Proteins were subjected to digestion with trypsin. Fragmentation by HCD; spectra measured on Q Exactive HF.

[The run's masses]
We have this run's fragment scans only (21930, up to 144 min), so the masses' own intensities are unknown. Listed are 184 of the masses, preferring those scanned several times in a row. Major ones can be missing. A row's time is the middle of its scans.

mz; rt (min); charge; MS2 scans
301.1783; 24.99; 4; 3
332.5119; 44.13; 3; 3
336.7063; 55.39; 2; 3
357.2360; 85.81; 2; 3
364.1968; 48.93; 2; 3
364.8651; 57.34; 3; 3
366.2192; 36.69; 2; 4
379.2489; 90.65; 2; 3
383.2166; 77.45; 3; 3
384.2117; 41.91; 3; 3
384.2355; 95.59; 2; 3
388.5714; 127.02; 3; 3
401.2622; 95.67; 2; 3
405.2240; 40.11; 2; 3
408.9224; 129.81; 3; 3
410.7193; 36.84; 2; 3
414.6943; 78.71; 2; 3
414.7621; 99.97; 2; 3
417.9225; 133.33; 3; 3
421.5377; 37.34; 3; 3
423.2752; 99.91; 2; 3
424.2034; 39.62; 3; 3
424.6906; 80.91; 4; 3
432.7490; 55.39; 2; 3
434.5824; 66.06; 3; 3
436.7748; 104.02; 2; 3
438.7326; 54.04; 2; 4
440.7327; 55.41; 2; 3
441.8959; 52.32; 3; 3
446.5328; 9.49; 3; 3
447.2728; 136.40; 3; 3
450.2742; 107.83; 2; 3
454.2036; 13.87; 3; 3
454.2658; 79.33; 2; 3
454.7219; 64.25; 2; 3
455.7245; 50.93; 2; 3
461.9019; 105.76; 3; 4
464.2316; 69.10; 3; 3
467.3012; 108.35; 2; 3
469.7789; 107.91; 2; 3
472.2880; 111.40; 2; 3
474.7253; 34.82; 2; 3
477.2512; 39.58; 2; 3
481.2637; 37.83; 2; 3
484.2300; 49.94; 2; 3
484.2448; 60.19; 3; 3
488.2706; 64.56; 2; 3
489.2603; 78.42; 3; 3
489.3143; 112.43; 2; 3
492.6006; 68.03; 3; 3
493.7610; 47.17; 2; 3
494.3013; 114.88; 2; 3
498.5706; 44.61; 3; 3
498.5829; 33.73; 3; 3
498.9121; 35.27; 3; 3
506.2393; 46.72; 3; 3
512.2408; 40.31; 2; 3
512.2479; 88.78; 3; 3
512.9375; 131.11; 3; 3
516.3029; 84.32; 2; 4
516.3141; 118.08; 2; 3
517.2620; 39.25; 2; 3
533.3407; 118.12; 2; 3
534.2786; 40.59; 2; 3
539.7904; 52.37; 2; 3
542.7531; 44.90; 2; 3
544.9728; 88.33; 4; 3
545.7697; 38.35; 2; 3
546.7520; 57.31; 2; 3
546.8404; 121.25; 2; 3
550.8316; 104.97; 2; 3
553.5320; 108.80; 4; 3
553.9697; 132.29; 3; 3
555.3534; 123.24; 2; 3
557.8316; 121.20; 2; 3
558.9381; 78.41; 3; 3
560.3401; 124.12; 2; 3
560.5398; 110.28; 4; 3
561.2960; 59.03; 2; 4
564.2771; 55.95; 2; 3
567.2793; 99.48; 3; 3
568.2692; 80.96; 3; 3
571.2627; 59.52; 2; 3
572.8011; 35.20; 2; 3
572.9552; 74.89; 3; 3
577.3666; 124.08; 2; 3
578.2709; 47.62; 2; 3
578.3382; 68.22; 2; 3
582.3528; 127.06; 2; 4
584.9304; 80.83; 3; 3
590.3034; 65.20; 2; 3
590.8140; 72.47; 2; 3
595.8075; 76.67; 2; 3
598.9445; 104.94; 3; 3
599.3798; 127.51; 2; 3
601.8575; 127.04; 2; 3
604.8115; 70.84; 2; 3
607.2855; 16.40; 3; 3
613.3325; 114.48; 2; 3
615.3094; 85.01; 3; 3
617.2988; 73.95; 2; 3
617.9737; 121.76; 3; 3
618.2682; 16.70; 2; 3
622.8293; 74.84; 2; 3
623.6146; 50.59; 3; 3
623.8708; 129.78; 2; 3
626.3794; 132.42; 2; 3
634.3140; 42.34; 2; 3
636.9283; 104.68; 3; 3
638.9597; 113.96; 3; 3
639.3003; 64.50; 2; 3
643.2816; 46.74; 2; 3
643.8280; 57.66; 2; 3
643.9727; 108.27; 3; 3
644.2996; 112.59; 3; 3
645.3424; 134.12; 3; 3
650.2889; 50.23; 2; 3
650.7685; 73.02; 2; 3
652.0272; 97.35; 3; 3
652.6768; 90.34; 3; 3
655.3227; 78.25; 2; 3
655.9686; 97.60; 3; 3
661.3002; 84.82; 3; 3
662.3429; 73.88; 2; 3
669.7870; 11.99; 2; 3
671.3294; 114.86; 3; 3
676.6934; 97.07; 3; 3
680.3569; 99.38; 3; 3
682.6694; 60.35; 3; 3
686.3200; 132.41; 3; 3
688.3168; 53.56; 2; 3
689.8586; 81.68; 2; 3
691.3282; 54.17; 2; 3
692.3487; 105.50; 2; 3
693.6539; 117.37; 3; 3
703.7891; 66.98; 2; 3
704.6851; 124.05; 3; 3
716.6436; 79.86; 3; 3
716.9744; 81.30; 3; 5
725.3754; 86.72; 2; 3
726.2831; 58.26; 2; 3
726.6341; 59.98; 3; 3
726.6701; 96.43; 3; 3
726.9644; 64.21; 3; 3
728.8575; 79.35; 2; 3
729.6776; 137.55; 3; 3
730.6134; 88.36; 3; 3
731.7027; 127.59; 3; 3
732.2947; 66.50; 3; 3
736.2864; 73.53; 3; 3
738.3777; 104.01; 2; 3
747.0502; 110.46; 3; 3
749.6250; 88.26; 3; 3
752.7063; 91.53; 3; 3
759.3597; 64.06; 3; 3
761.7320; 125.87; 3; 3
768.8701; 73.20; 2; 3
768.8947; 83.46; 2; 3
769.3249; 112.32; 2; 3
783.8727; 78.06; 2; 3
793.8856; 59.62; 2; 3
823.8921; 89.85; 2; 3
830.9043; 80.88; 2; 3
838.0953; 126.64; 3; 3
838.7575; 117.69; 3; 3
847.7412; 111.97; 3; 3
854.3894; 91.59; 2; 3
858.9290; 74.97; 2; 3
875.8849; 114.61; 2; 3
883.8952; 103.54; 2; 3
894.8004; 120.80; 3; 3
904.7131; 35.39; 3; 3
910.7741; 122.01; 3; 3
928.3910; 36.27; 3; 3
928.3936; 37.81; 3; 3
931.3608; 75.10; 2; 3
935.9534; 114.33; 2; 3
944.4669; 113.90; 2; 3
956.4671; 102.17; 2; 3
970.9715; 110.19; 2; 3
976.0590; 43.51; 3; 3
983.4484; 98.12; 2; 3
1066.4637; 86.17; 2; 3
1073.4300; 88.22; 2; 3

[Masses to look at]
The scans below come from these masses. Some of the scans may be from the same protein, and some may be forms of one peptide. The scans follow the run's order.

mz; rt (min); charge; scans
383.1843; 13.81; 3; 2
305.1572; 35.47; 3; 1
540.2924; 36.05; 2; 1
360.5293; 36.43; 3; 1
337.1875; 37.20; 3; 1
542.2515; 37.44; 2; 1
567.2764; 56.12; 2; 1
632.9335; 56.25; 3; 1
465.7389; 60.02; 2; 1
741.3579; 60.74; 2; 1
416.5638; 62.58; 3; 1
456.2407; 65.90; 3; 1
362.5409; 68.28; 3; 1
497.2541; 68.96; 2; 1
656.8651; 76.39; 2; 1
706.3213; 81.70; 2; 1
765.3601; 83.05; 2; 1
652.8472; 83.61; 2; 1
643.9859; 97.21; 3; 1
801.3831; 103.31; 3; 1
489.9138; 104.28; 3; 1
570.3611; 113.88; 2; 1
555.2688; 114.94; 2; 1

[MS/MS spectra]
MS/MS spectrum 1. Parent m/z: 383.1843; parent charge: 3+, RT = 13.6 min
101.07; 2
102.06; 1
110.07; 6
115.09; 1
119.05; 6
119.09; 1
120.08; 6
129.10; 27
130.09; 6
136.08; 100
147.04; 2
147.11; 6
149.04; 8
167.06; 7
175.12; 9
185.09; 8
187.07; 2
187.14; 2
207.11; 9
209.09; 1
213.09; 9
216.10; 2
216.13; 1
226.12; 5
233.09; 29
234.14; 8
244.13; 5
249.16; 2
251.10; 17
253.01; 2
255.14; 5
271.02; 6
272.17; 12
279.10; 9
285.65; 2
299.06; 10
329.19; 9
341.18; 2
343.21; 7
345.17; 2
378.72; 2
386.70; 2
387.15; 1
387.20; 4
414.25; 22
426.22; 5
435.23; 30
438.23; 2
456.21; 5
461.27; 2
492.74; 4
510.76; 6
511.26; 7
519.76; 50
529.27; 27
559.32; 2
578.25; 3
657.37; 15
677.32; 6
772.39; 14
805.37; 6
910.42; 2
Best hit: YDPDKDAAPR
Probability: 99%
Competing matches: n/a
Fragment annotation: imm Y (136.08) | y1 (175.12) | internal DP-CO (185.09) | internal DA (187.07) | internal DP (213.09) | internal DK-CO (216.13) | internal DK (244.13) | a2 (251.10) | y2-NH3 (255.14) | y2 (272.17) | b2 (279.10) | y6++ (329.19) | internal PDK (341.18) | y3 (343.21) | y7++ (386.70) | y4 (414.25) | y8-H2O++ (426.22) | y8++ (435.23) | internal DPDK (456.21) | y9++ (492.74) | y5-H2O (511.26) | y5 (529.27) | y6 (657.37) | y7 (772.39)

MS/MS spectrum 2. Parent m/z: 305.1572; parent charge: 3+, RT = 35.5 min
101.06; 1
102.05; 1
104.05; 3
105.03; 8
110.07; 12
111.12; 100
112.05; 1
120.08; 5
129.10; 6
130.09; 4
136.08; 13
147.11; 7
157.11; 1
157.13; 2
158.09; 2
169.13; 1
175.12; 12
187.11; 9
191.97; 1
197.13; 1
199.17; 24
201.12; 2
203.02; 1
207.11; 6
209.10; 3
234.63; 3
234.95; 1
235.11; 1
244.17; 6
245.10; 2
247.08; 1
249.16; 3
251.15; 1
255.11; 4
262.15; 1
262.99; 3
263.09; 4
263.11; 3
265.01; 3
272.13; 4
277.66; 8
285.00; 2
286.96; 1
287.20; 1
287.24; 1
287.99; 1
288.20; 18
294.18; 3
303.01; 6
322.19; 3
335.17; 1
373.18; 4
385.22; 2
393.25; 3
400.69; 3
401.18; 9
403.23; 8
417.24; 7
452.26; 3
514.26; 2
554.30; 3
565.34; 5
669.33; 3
Best hit: IMDHLER
Probability: 98%
Competing matches: n/a
Fragment annotation: imm E (102.05) | imm M (104.05) | imm H (110.07) | y1-H2O (157.11) | y1-NH3 (158.09) | y1 (175.12) | y4++ (277.66) | y5++ (335.17) | y6++ (400.69) | y3 (417.24) | y4 (554.30) | y5 (669.33)

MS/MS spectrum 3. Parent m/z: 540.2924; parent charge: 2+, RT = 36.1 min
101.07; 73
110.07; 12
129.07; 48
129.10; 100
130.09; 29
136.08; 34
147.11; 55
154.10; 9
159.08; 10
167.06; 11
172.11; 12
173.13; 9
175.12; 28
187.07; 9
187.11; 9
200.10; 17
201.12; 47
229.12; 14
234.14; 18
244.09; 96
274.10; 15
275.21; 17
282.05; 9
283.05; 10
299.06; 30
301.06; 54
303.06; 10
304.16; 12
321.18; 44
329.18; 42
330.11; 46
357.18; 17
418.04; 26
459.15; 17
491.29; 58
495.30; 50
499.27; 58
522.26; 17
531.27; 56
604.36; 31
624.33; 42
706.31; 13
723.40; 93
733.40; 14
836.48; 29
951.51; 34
Best hit: GADIVEGYKK
Probability: 99%
Competing matches: n/a
Fragment annotation: a2 (101.07) | b2 (129.07) | y1-H2O (129.10) | y1-NH3 (130.09) | imm Y (136.08) | y1 (147.11) | internal AD-CO (159.08) | internal AD (187.07) | internal DI-CO (201.12) | internal DI (229.12) | b3 (244.09) | y2 (275.21) | y5-NH3++ (304.16) | a4 (329.18) | b4 (357.18) | y4 (495.30) | y5 (624.33) | y6 (723.40) | y7 (836.48) | y8 (951.51)

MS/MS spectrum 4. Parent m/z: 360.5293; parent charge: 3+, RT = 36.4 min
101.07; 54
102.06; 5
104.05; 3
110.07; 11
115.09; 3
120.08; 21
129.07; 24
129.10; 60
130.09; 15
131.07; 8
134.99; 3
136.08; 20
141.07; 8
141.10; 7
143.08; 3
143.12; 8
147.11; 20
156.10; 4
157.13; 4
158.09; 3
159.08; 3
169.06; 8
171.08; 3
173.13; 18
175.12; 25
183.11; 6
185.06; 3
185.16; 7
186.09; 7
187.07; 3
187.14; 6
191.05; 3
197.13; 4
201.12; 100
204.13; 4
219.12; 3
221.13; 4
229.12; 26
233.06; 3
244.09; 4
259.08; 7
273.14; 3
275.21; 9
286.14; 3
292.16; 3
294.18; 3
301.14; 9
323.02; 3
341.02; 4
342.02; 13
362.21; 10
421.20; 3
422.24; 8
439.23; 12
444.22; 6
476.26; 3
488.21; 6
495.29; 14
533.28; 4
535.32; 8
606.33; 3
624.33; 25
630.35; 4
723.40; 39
Same neutral mass as scan 3, at another charge and at about the same time. Recurring here: that scan's b2, b3, y1, y2, y4, y5 and y6.
Best hit: GADIVEGYKK
Probability: 99%
Competing matches: n/a
Fragment annotation: a2 (101.07) | imm E (102.06) | b2 (129.07) | y1-H2O (129.10) | y1-NH3 (130.09) | imm Y (136.08) | y1 (147.11) | b3 (244.09) | y2 (275.21) | internal VEG (286.14) | y6++ (362.21) | y8++ (476.26) | y4 (495.29) | y5-H2O (606.33) | y5 (624.33) | y6 (723.40)

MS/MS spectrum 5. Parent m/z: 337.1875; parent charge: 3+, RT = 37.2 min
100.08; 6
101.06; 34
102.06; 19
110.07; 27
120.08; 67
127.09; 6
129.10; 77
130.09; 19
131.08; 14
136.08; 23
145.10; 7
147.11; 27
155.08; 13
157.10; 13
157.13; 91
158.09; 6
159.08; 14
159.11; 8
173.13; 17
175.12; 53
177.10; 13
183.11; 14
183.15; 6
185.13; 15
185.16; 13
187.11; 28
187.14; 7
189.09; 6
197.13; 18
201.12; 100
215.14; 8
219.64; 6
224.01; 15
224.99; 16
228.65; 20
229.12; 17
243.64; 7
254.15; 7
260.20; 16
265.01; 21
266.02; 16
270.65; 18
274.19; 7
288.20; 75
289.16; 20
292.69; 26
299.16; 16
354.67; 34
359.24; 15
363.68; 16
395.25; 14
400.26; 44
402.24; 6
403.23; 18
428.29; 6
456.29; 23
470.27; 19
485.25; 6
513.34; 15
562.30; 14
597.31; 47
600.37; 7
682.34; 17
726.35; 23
Best hit: ALVEGHDLR
Probability: 90%
Competing matches: n/a
Fragment annotation: imm E (102.06) | imm H (110.07) | a2 (157.13) | y1-NH3 (158.09) | y1 (175.12) | b2 (185.13) | y4++ (270.65) | y2 (288.20) | y5++ (299.16) | y6-H2O++ (354.67) | y6++ (363.68) | y3 (403.23) | y5 (597.31) | y6 (726.35)

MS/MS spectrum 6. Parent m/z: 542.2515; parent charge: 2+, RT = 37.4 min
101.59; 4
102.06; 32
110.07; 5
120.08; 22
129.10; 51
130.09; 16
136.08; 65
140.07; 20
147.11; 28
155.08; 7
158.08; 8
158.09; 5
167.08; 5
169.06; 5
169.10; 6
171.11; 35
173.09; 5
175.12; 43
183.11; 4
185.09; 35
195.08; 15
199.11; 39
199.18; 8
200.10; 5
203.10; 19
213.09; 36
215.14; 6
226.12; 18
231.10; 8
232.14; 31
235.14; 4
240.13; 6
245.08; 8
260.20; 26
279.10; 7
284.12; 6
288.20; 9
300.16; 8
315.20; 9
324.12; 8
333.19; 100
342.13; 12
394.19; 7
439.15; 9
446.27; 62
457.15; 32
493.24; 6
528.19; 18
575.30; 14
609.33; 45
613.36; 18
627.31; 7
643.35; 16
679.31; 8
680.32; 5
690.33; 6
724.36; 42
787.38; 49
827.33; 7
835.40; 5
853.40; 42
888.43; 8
Best hit: ETEDYITGR
Probability: 99%
Competing matches: n/a
Fragment annotation: a1 (102.06) | imm Y (136.08) | y1-NH3 (158.09) | y1 (175.12) | a2 (203.10) | b2-H2O (213.09) | internal IT (215.14) | b2 (231.10) | y2 (232.14) | internal ED (245.08) | internal DY (279.10) | y3 (333.19) | b3-H2O (342.13) | y4 (446.27) | b4-H2O (457.15) | y5 (609.33) | y6 (724.36) | y7-H2O (835.40) | y7 (853.40)

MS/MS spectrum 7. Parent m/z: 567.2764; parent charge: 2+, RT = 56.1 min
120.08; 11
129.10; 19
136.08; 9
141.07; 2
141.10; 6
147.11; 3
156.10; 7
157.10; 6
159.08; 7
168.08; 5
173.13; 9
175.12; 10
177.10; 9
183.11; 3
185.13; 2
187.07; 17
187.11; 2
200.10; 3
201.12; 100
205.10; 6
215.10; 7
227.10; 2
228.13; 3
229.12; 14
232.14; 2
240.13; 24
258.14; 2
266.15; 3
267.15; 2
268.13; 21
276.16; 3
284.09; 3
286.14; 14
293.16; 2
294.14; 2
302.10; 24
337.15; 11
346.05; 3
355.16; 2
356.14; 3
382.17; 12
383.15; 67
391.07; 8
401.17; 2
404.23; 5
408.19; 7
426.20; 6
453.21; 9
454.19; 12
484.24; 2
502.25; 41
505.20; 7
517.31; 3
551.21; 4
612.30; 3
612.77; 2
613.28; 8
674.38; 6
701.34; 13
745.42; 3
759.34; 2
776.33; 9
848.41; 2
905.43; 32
Best hit: DIGFAQPEEK
Probability: 99%
Competing matches: n/a
Fragment annotation: imm F (120.08) | y1-H2O (129.10) | y1 (147.11) | internal GF-CO (177.10) | internal AQ (200.10) | a2 (201.12) | internal GF (205.10) | internal PE (227.10) | b2 (229.12) | a3 (258.14) | b3-H2O (268.13) | y2 (276.16) | b3 (286.14) | internal QPE-H2O (337.15) | internal QPE (355.16) | internal PEE (356.14) | internal AQPE (426.20) | y4-H2O (484.24) | y4 (502.25) | y5-H2O (612.30) | y5-NH3 (613.28) | y6 (701.34) | y7 (848.41) | y8 (905.43)

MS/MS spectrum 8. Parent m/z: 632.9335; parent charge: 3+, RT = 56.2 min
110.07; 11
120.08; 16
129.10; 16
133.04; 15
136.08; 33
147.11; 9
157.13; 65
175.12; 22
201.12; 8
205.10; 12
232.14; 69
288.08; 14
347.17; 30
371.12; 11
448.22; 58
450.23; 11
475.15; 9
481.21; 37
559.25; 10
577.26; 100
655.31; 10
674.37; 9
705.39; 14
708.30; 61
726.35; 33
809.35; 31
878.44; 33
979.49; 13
Best hit: AIFHEGAC(+57.02)SDTMETDGR
Probability: 99%
Competing matches: n/a
Fragment annotation: imm H (110.07) | imm F (120.08) | imm C(cam) (133.04) | a2 (157.13) | y1 (175.12) | y2 (232.14) | y3 (347.17) | y4 (448.22) | y5-H2O (559.25) | y5 (577.26) | b6 (655.31) | y6 (708.30) | b7 (726.35) | y7 (809.35)

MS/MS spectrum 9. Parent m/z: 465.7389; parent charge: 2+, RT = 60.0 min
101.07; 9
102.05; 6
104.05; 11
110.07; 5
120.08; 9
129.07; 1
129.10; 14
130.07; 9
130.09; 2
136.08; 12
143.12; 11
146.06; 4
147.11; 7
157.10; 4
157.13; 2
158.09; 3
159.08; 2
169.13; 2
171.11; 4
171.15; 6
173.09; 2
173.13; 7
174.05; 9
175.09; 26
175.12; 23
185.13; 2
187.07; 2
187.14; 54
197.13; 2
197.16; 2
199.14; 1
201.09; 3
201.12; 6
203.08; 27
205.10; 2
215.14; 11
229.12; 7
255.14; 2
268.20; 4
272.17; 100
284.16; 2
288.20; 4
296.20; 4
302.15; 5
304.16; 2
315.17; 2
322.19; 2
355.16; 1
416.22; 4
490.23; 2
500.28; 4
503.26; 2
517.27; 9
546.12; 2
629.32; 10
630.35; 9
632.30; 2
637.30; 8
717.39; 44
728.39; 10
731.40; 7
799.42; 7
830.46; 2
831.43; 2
Best hit: MAVEIDPR
Probability: 99%
Competing matches: n/a
Fragment annotation: imm E (102.05) | imm M (104.05) | internal AV-CO (143.12) | y1-NH3 (158.09) | internal AV (171.11) | a2 (175.09) | y1 (175.12) | internal VE-CO (201.12) | b2 (203.08) | internal VE (229.12) | y2-NH3 (255.14) | y2 (272.17) | b3 (302.15) | y5++ (315.17) | y4 (500.28) | y5 (629.32) | y6 (728.39) | y7 (799.42)

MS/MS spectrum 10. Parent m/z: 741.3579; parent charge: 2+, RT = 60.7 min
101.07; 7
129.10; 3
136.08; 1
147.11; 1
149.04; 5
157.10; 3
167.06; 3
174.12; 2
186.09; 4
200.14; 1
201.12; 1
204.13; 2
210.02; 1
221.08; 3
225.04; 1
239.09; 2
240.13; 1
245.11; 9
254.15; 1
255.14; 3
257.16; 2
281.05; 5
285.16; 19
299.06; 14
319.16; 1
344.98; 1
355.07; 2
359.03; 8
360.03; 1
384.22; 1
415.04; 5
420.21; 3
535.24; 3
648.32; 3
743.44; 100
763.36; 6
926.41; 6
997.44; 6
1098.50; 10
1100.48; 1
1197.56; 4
Best hit: unidentified

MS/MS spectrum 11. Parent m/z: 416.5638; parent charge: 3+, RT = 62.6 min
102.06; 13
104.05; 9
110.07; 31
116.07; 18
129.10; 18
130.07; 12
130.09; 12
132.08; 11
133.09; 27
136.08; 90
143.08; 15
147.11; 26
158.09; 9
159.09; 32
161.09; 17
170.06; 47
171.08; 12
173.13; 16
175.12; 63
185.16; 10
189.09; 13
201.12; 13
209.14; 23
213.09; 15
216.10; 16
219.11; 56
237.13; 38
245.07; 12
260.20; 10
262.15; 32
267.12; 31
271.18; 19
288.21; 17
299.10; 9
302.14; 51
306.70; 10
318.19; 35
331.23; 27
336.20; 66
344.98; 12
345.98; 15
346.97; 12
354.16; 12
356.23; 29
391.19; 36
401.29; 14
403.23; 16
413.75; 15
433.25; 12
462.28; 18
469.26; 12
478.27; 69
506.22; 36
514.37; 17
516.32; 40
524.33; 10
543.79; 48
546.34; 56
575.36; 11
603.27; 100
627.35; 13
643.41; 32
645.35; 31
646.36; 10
Best hit: HVVPIVPDESR
Probability: 99%
Competing matches: n/a
Fragment annotation: imm E (102.06) | imm H (110.07) | y1-NH3 (158.09) | y1 (175.12) | a2 (209.14) | b2 (237.13) | y2 (262.15) | y5++ (302.14) | b3-H2O (318.19) | b3 (336.20) | y3 (391.19) | b4 (433.25) | y4 (506.22) | b5 (546.34) | y5 (603.27)

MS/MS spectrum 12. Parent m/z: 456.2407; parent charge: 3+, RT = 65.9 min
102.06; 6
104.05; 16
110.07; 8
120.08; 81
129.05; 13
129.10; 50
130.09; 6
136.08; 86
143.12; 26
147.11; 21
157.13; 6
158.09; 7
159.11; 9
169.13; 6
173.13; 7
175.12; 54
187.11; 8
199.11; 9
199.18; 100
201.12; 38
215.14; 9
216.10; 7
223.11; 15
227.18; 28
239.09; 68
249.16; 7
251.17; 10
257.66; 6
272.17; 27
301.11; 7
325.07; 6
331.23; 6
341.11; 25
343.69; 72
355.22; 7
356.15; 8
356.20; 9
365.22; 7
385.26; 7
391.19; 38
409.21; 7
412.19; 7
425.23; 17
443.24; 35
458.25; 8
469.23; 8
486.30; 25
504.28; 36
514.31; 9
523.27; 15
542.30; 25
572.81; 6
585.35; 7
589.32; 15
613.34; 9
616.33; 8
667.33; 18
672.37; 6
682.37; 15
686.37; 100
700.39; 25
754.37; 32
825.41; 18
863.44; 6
Best hit: RAQSVASYLTDR
Probability: 99%
Competing matches: n/a
Fragment annotation: imm Y (136.08) | y1-NH3 (158.09) | y1 (175.12) | b3 (356.20) | y3 (391.19) | b4-H2O (425.23) | b4 (443.24) | y4 (504.28) | a5 (514.31) | b5 (542.30) | b6 (613.34) | y5 (667.33) | b7-H2O (682.37) | y6 (754.37) | y7 (825.41) | b8 (863.44)

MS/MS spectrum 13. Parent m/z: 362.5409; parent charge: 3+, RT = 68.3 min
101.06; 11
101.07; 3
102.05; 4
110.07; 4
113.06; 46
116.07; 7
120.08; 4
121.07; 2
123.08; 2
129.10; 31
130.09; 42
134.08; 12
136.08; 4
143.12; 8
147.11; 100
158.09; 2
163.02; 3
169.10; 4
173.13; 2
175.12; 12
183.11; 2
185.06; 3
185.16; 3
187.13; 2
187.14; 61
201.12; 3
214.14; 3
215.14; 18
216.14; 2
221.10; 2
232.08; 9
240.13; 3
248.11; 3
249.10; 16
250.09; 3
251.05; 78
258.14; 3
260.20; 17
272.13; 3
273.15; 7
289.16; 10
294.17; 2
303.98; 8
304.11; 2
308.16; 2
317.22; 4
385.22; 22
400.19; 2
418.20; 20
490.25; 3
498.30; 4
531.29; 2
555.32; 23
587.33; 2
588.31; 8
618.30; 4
Best hit: RLDLGLENR
Probability: 99%
Competing matches: n/a
Fragment annotation: imm E (102.05) | y1-NH3 (158.09) | y1 (175.12) | y2-NH3 (272.13) | y2 (289.16) | b3 (385.22) | y3-H2O (400.19) | y3 (418.20) | b4 (498.30) | y4 (531.29) | b5 (555.32) | y5 (588.31)

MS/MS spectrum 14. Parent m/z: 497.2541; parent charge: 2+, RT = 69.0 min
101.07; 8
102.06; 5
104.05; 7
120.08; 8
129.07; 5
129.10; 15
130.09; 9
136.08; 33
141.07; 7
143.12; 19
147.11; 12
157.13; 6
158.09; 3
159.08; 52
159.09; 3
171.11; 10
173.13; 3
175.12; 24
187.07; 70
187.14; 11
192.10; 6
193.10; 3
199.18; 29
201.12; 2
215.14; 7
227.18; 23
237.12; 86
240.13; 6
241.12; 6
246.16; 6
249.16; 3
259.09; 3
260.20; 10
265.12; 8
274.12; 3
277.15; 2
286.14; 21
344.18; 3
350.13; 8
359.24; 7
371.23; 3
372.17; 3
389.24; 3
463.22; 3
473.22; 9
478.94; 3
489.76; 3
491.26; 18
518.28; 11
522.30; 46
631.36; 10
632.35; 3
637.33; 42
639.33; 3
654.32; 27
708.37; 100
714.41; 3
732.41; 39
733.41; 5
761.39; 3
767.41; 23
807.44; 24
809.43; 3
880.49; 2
Best hit: DAVADYLAR
Probability: 99%
Competing matches: n/a
Fragment annotation: imm Y (136.08) | internal AV-CO (143.12) | y1-NH3 (158.09) | a2 (159.08) | internal AV (171.11) | y1 (175.12) | b2 (187.07) | y2 (246.16) | internal YL-CO (249.16) | internal YL (277.15) | b3 (286.14) | internal ADY (350.13) | y3 (359.24) | internal ADYL (463.22) | y4 (522.30) | y5 (637.33) | y6 (708.37) | y7 (807.44)

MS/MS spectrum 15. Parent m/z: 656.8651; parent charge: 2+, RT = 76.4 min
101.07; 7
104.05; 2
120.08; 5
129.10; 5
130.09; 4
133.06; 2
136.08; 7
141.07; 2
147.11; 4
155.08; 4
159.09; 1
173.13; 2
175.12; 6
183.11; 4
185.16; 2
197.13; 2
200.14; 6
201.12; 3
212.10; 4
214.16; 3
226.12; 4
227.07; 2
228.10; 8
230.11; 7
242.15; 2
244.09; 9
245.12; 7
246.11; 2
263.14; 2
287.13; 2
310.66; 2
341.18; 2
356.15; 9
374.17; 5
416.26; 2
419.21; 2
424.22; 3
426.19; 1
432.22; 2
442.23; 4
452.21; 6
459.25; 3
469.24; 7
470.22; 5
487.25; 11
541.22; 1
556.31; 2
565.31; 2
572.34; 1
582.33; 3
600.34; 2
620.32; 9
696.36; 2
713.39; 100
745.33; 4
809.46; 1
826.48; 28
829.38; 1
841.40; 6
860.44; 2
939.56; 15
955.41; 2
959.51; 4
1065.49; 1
Best hit: SGTQLLPAEQIR
Probability: 99%
Competing matches: n/a
Fragment annotation: imm Q (101.07) | y1 (175.12) | internal TQ-H2O (212.10) | internal QL-CO (214.16) | b3-H2O (228.10) | internal TQ (230.11) | internal QL (242.15) | b3 (246.11) | internal GTQ (287.13) | b4-H2O (356.15) | b4 (374.17) | y3 (416.26) | internal PAEQ (426.19) | internal AEQI (442.23) | a5 (459.25) | b5-H2O (469.24) | b5-NH3 (470.22) | b5 (487.25) | b6-H2O (582.33) | b6 (600.34) | y6-NH3 (696.36) | y6 (713.39) | y7-NH3 (809.46) | y7 (826.48) | y8 (939.56)

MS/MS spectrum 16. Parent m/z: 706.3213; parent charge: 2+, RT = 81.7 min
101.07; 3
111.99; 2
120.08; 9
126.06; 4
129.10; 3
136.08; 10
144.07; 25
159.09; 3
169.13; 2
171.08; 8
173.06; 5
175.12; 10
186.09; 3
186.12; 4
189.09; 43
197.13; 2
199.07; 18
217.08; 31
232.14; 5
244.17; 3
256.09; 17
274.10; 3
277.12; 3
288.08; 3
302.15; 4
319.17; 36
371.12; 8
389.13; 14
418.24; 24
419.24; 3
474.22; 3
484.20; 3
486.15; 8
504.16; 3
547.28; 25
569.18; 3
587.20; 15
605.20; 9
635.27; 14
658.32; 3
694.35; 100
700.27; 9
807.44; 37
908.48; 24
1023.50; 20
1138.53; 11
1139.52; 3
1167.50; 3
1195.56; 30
Best hit: DTGDDTIFEVSGR
Probability: 99%
Competing matches: n/a
Fragment annotation: imm F (120.08) | internal GD (173.06) | y1 (175.12) | a2 (189.09) | b2-H2O (199.07) | b2 (217.08) | y2 (232.14) | b3-H2O (256.09) | b3 (274.10) | internal FE (277.12) | internal GDD (288.08) | y3-NH3 (302.15) | y3 (319.17) | b4-H2O (371.12) | b4 (389.13) | y4 (418.24) | b5-H2O (486.15) | b5 (504.16) | y5 (547.28) | b6-H2O (587.20) | b6 (605.20) | y6 (694.35) | b7-H2O (700.27) | y7 (807.44) | y8 (908.48) | y9 (1023.50) | y10 (1138.53) | y11 (1195.56)

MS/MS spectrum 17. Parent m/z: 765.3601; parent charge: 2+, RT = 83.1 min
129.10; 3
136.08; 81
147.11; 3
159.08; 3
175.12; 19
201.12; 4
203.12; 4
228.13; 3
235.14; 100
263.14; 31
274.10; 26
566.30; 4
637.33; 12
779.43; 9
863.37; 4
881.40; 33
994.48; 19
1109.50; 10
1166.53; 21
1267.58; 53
Best hit: YVTGDIDEAYLDR
Probability: 99%
Competing matches: n/a
Fragment annotation: imm Y (136.08) | internal TG (159.08) | y1 (175.12) | internal VT (201.12) | a2 (235.14) | b2 (263.14) | internal TGD (274.10) | y4 (566.30) | y5 (637.33) | y7 (881.40) | y8 (994.48) | y9 (1109.50) | y10 (1166.53) | y11 (1267.58)

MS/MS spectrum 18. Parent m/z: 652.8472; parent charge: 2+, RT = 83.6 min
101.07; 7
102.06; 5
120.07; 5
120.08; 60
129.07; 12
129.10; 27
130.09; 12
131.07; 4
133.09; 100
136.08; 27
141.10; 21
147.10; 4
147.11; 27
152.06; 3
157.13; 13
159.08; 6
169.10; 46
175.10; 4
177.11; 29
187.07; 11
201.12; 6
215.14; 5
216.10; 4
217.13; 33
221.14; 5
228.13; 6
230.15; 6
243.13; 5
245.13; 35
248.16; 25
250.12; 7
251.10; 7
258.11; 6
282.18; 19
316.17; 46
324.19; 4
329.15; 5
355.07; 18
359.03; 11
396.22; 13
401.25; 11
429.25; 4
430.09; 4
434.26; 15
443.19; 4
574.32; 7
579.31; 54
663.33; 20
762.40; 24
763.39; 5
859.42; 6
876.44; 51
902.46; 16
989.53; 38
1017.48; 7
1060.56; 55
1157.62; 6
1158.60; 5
Best hit: FPAINVNDSVTK
Probability: 99%
Competing matches: n/a
Fragment annotation: imm F (120.08) | y1-H2O (129.10) | y1-NH3 (130.09) | internal PA-CO (141.10) | y1 (147.11) | internal PA (169.10) | internal VT (201.12) | a2 (217.13) | internal IN (228.13) | y2-H2O (230.15) | b2 (245.13) | y2 (248.16) | internal PAI (282.18) | b3 (316.17) | internal VND (329.15) | internal PAIN (396.22) | a4 (401.25) | b4 (429.25) | y4 (434.26) | internal NVND (443.19) | y11++ (579.31) | y6 (663.33) | y7 (762.40) | y8-NH3 (859.42) | y8 (876.44) | y9 (989.53) | y10 (1060.56) | y11 (1157.62)

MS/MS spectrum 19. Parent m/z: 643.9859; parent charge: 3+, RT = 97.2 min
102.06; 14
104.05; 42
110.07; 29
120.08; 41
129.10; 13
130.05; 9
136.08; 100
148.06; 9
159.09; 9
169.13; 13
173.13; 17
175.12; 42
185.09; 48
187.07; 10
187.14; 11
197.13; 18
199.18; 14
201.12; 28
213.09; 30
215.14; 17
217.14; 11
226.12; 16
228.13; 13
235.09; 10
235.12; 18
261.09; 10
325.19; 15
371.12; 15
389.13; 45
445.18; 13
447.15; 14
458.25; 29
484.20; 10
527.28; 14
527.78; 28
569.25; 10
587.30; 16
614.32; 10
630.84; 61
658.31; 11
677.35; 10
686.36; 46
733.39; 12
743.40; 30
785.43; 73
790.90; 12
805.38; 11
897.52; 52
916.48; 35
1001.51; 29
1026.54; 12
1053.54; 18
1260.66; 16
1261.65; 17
Best hit: DPMTPQPHEPDINALVR
Probability: 90%
Competing matches: n/a
Fragment annotation: imm E (102.06) | imm M (104.05) | imm H (110.07) | y1 (175.12) | a2 (185.09) | b2 (213.09) | b4 (445.18) | y11++ (630.84) | y12-NH3++ (686.36) | y13++ (743.40) | y8 (897.52) | y9 (1026.54) | y11 (1260.66) | y11 M+1 (1261.65)

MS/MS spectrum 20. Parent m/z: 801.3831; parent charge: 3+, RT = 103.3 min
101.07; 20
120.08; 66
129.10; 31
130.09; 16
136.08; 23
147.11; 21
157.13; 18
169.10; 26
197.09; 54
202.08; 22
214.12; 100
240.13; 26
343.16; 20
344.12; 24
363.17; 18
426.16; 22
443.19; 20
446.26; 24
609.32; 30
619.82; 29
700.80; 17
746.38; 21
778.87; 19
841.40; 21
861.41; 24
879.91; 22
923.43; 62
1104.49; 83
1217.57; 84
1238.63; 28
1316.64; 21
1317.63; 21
Best hit: VNNDLSNAEQVLDQDHYGLEK via the M+1 peak
Probability: 99%
Competing matches: n/a
Fragment annotation: imm Q (101.07) | y1-H2O (129.10) | y1-NH3 (130.09) | imm Y (136.08) | y1 (147.11) | b2-NH3 (197.09) | internal SN (202.08) | b2 (214.12) | internal NDL (343.16) | internal NND (344.12) | b4-NH3 (426.16) | b4 (443.19) | y4 (446.26) | y5 (609.32) | y6 (746.38) | y13-NH3++ (778.87) | y7 (861.41) | y15++ (879.91) | y16++ (923.43) | y9 (1104.49) | y10 (1217.57) | y11 (1316.64)

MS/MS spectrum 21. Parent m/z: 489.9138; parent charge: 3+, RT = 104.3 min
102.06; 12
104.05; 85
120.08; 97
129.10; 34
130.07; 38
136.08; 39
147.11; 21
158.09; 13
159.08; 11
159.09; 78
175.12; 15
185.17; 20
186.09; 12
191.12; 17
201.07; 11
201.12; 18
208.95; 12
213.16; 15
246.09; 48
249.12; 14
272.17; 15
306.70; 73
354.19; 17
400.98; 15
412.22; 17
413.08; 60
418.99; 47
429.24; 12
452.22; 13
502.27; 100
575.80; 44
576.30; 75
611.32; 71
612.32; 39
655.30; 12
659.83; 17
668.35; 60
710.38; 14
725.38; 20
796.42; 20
Best hit: MNAFFEDAIRPR via the M+1 peak
Probability: 99%
Competing matches: n/a
Fragment annotation: imm E (102.06) | imm M (104.05) | imm F (120.08) | y1-NH3 (158.09) | y1 (175.12) | internal NA (186.09) | b2 (246.09) | y2 (272.17) | y5++ (306.70) | y8++ (502.27) | y9++ (575.80) | y9++ M+1 (576.30) | y10++ (611.32) | y11-NH3++ (659.83) | y11++ (668.35) | y6-NH3 (710.38)

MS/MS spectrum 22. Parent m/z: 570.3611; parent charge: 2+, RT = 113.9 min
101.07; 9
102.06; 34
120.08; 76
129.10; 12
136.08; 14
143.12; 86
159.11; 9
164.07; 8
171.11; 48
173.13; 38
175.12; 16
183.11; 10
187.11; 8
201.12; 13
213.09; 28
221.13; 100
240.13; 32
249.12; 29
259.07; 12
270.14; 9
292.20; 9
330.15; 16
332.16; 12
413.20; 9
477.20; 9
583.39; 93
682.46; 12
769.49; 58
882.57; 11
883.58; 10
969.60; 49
Best hit: AVSLSVPLVVR
Probability: 99%
Competing matches: n/a
Fragment annotation: a2 (143.12) | internal VS-CO (159.11) | b2 (171.11) | internal SL-CO (173.13) | y1 (175.12) | internal SL-H2O (183.11) | internal VS (187.11) | internal SL (201.12) | b3-H2O (240.13) | y5++ (292.20) | y5 (583.39) | y6 (682.46) | y7 (769.49) | y8 (882.57) | y9 (969.60)

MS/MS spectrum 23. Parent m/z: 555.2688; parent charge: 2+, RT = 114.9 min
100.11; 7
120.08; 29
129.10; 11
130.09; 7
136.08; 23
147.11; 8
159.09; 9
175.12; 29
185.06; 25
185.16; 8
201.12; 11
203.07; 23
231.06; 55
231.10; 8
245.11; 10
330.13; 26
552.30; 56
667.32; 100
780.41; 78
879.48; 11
Best hit: DDVIDFMVR
Probability: 99%
Competing matches: n/a
Fragment annotation: imm F (120.08) | y1 (175.12) | a2 (203.07) | b2 (231.06) | b3 (330.13) | y4 (552.30) | y5 (667.32) | y6 (780.41) | y7 (879.48)

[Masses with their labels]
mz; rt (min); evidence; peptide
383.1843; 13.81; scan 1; YDPDKDAAPR
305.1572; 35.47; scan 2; IMDHLER
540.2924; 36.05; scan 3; GADIVEGYKK
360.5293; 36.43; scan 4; GADIVEGYKK
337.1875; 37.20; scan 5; ALVEGHDLR
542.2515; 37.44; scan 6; ETEDYITGR
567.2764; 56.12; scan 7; DIGFAQPEEK
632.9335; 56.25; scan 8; AIFHEGAC(+57.02)SDTMETDGR
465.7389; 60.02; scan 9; MAVEIDPR
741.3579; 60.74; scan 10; unknown
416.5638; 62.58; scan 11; HVVPIVPDESR
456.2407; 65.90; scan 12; RAQSVASYLTDR
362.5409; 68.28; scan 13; RLDLGLENR
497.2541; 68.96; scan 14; DAVADYLAR
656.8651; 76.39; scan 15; SGTQLLPAEQIR
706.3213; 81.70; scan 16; DTGDDTIFEVSGR
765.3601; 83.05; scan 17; YVTGDIDEAYLDR
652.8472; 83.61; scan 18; FPAINVNDSVTK
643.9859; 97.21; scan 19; DPMTPQPHEPDINALVR
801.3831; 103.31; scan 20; VNNDLSNAEQVLDQDHYGLEK via the M+1 peak
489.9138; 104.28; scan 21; MNAFFEDAIRPR via the M+1 peak
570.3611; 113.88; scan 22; AVSLSVPLVVR
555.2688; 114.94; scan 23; DDVIDFMVR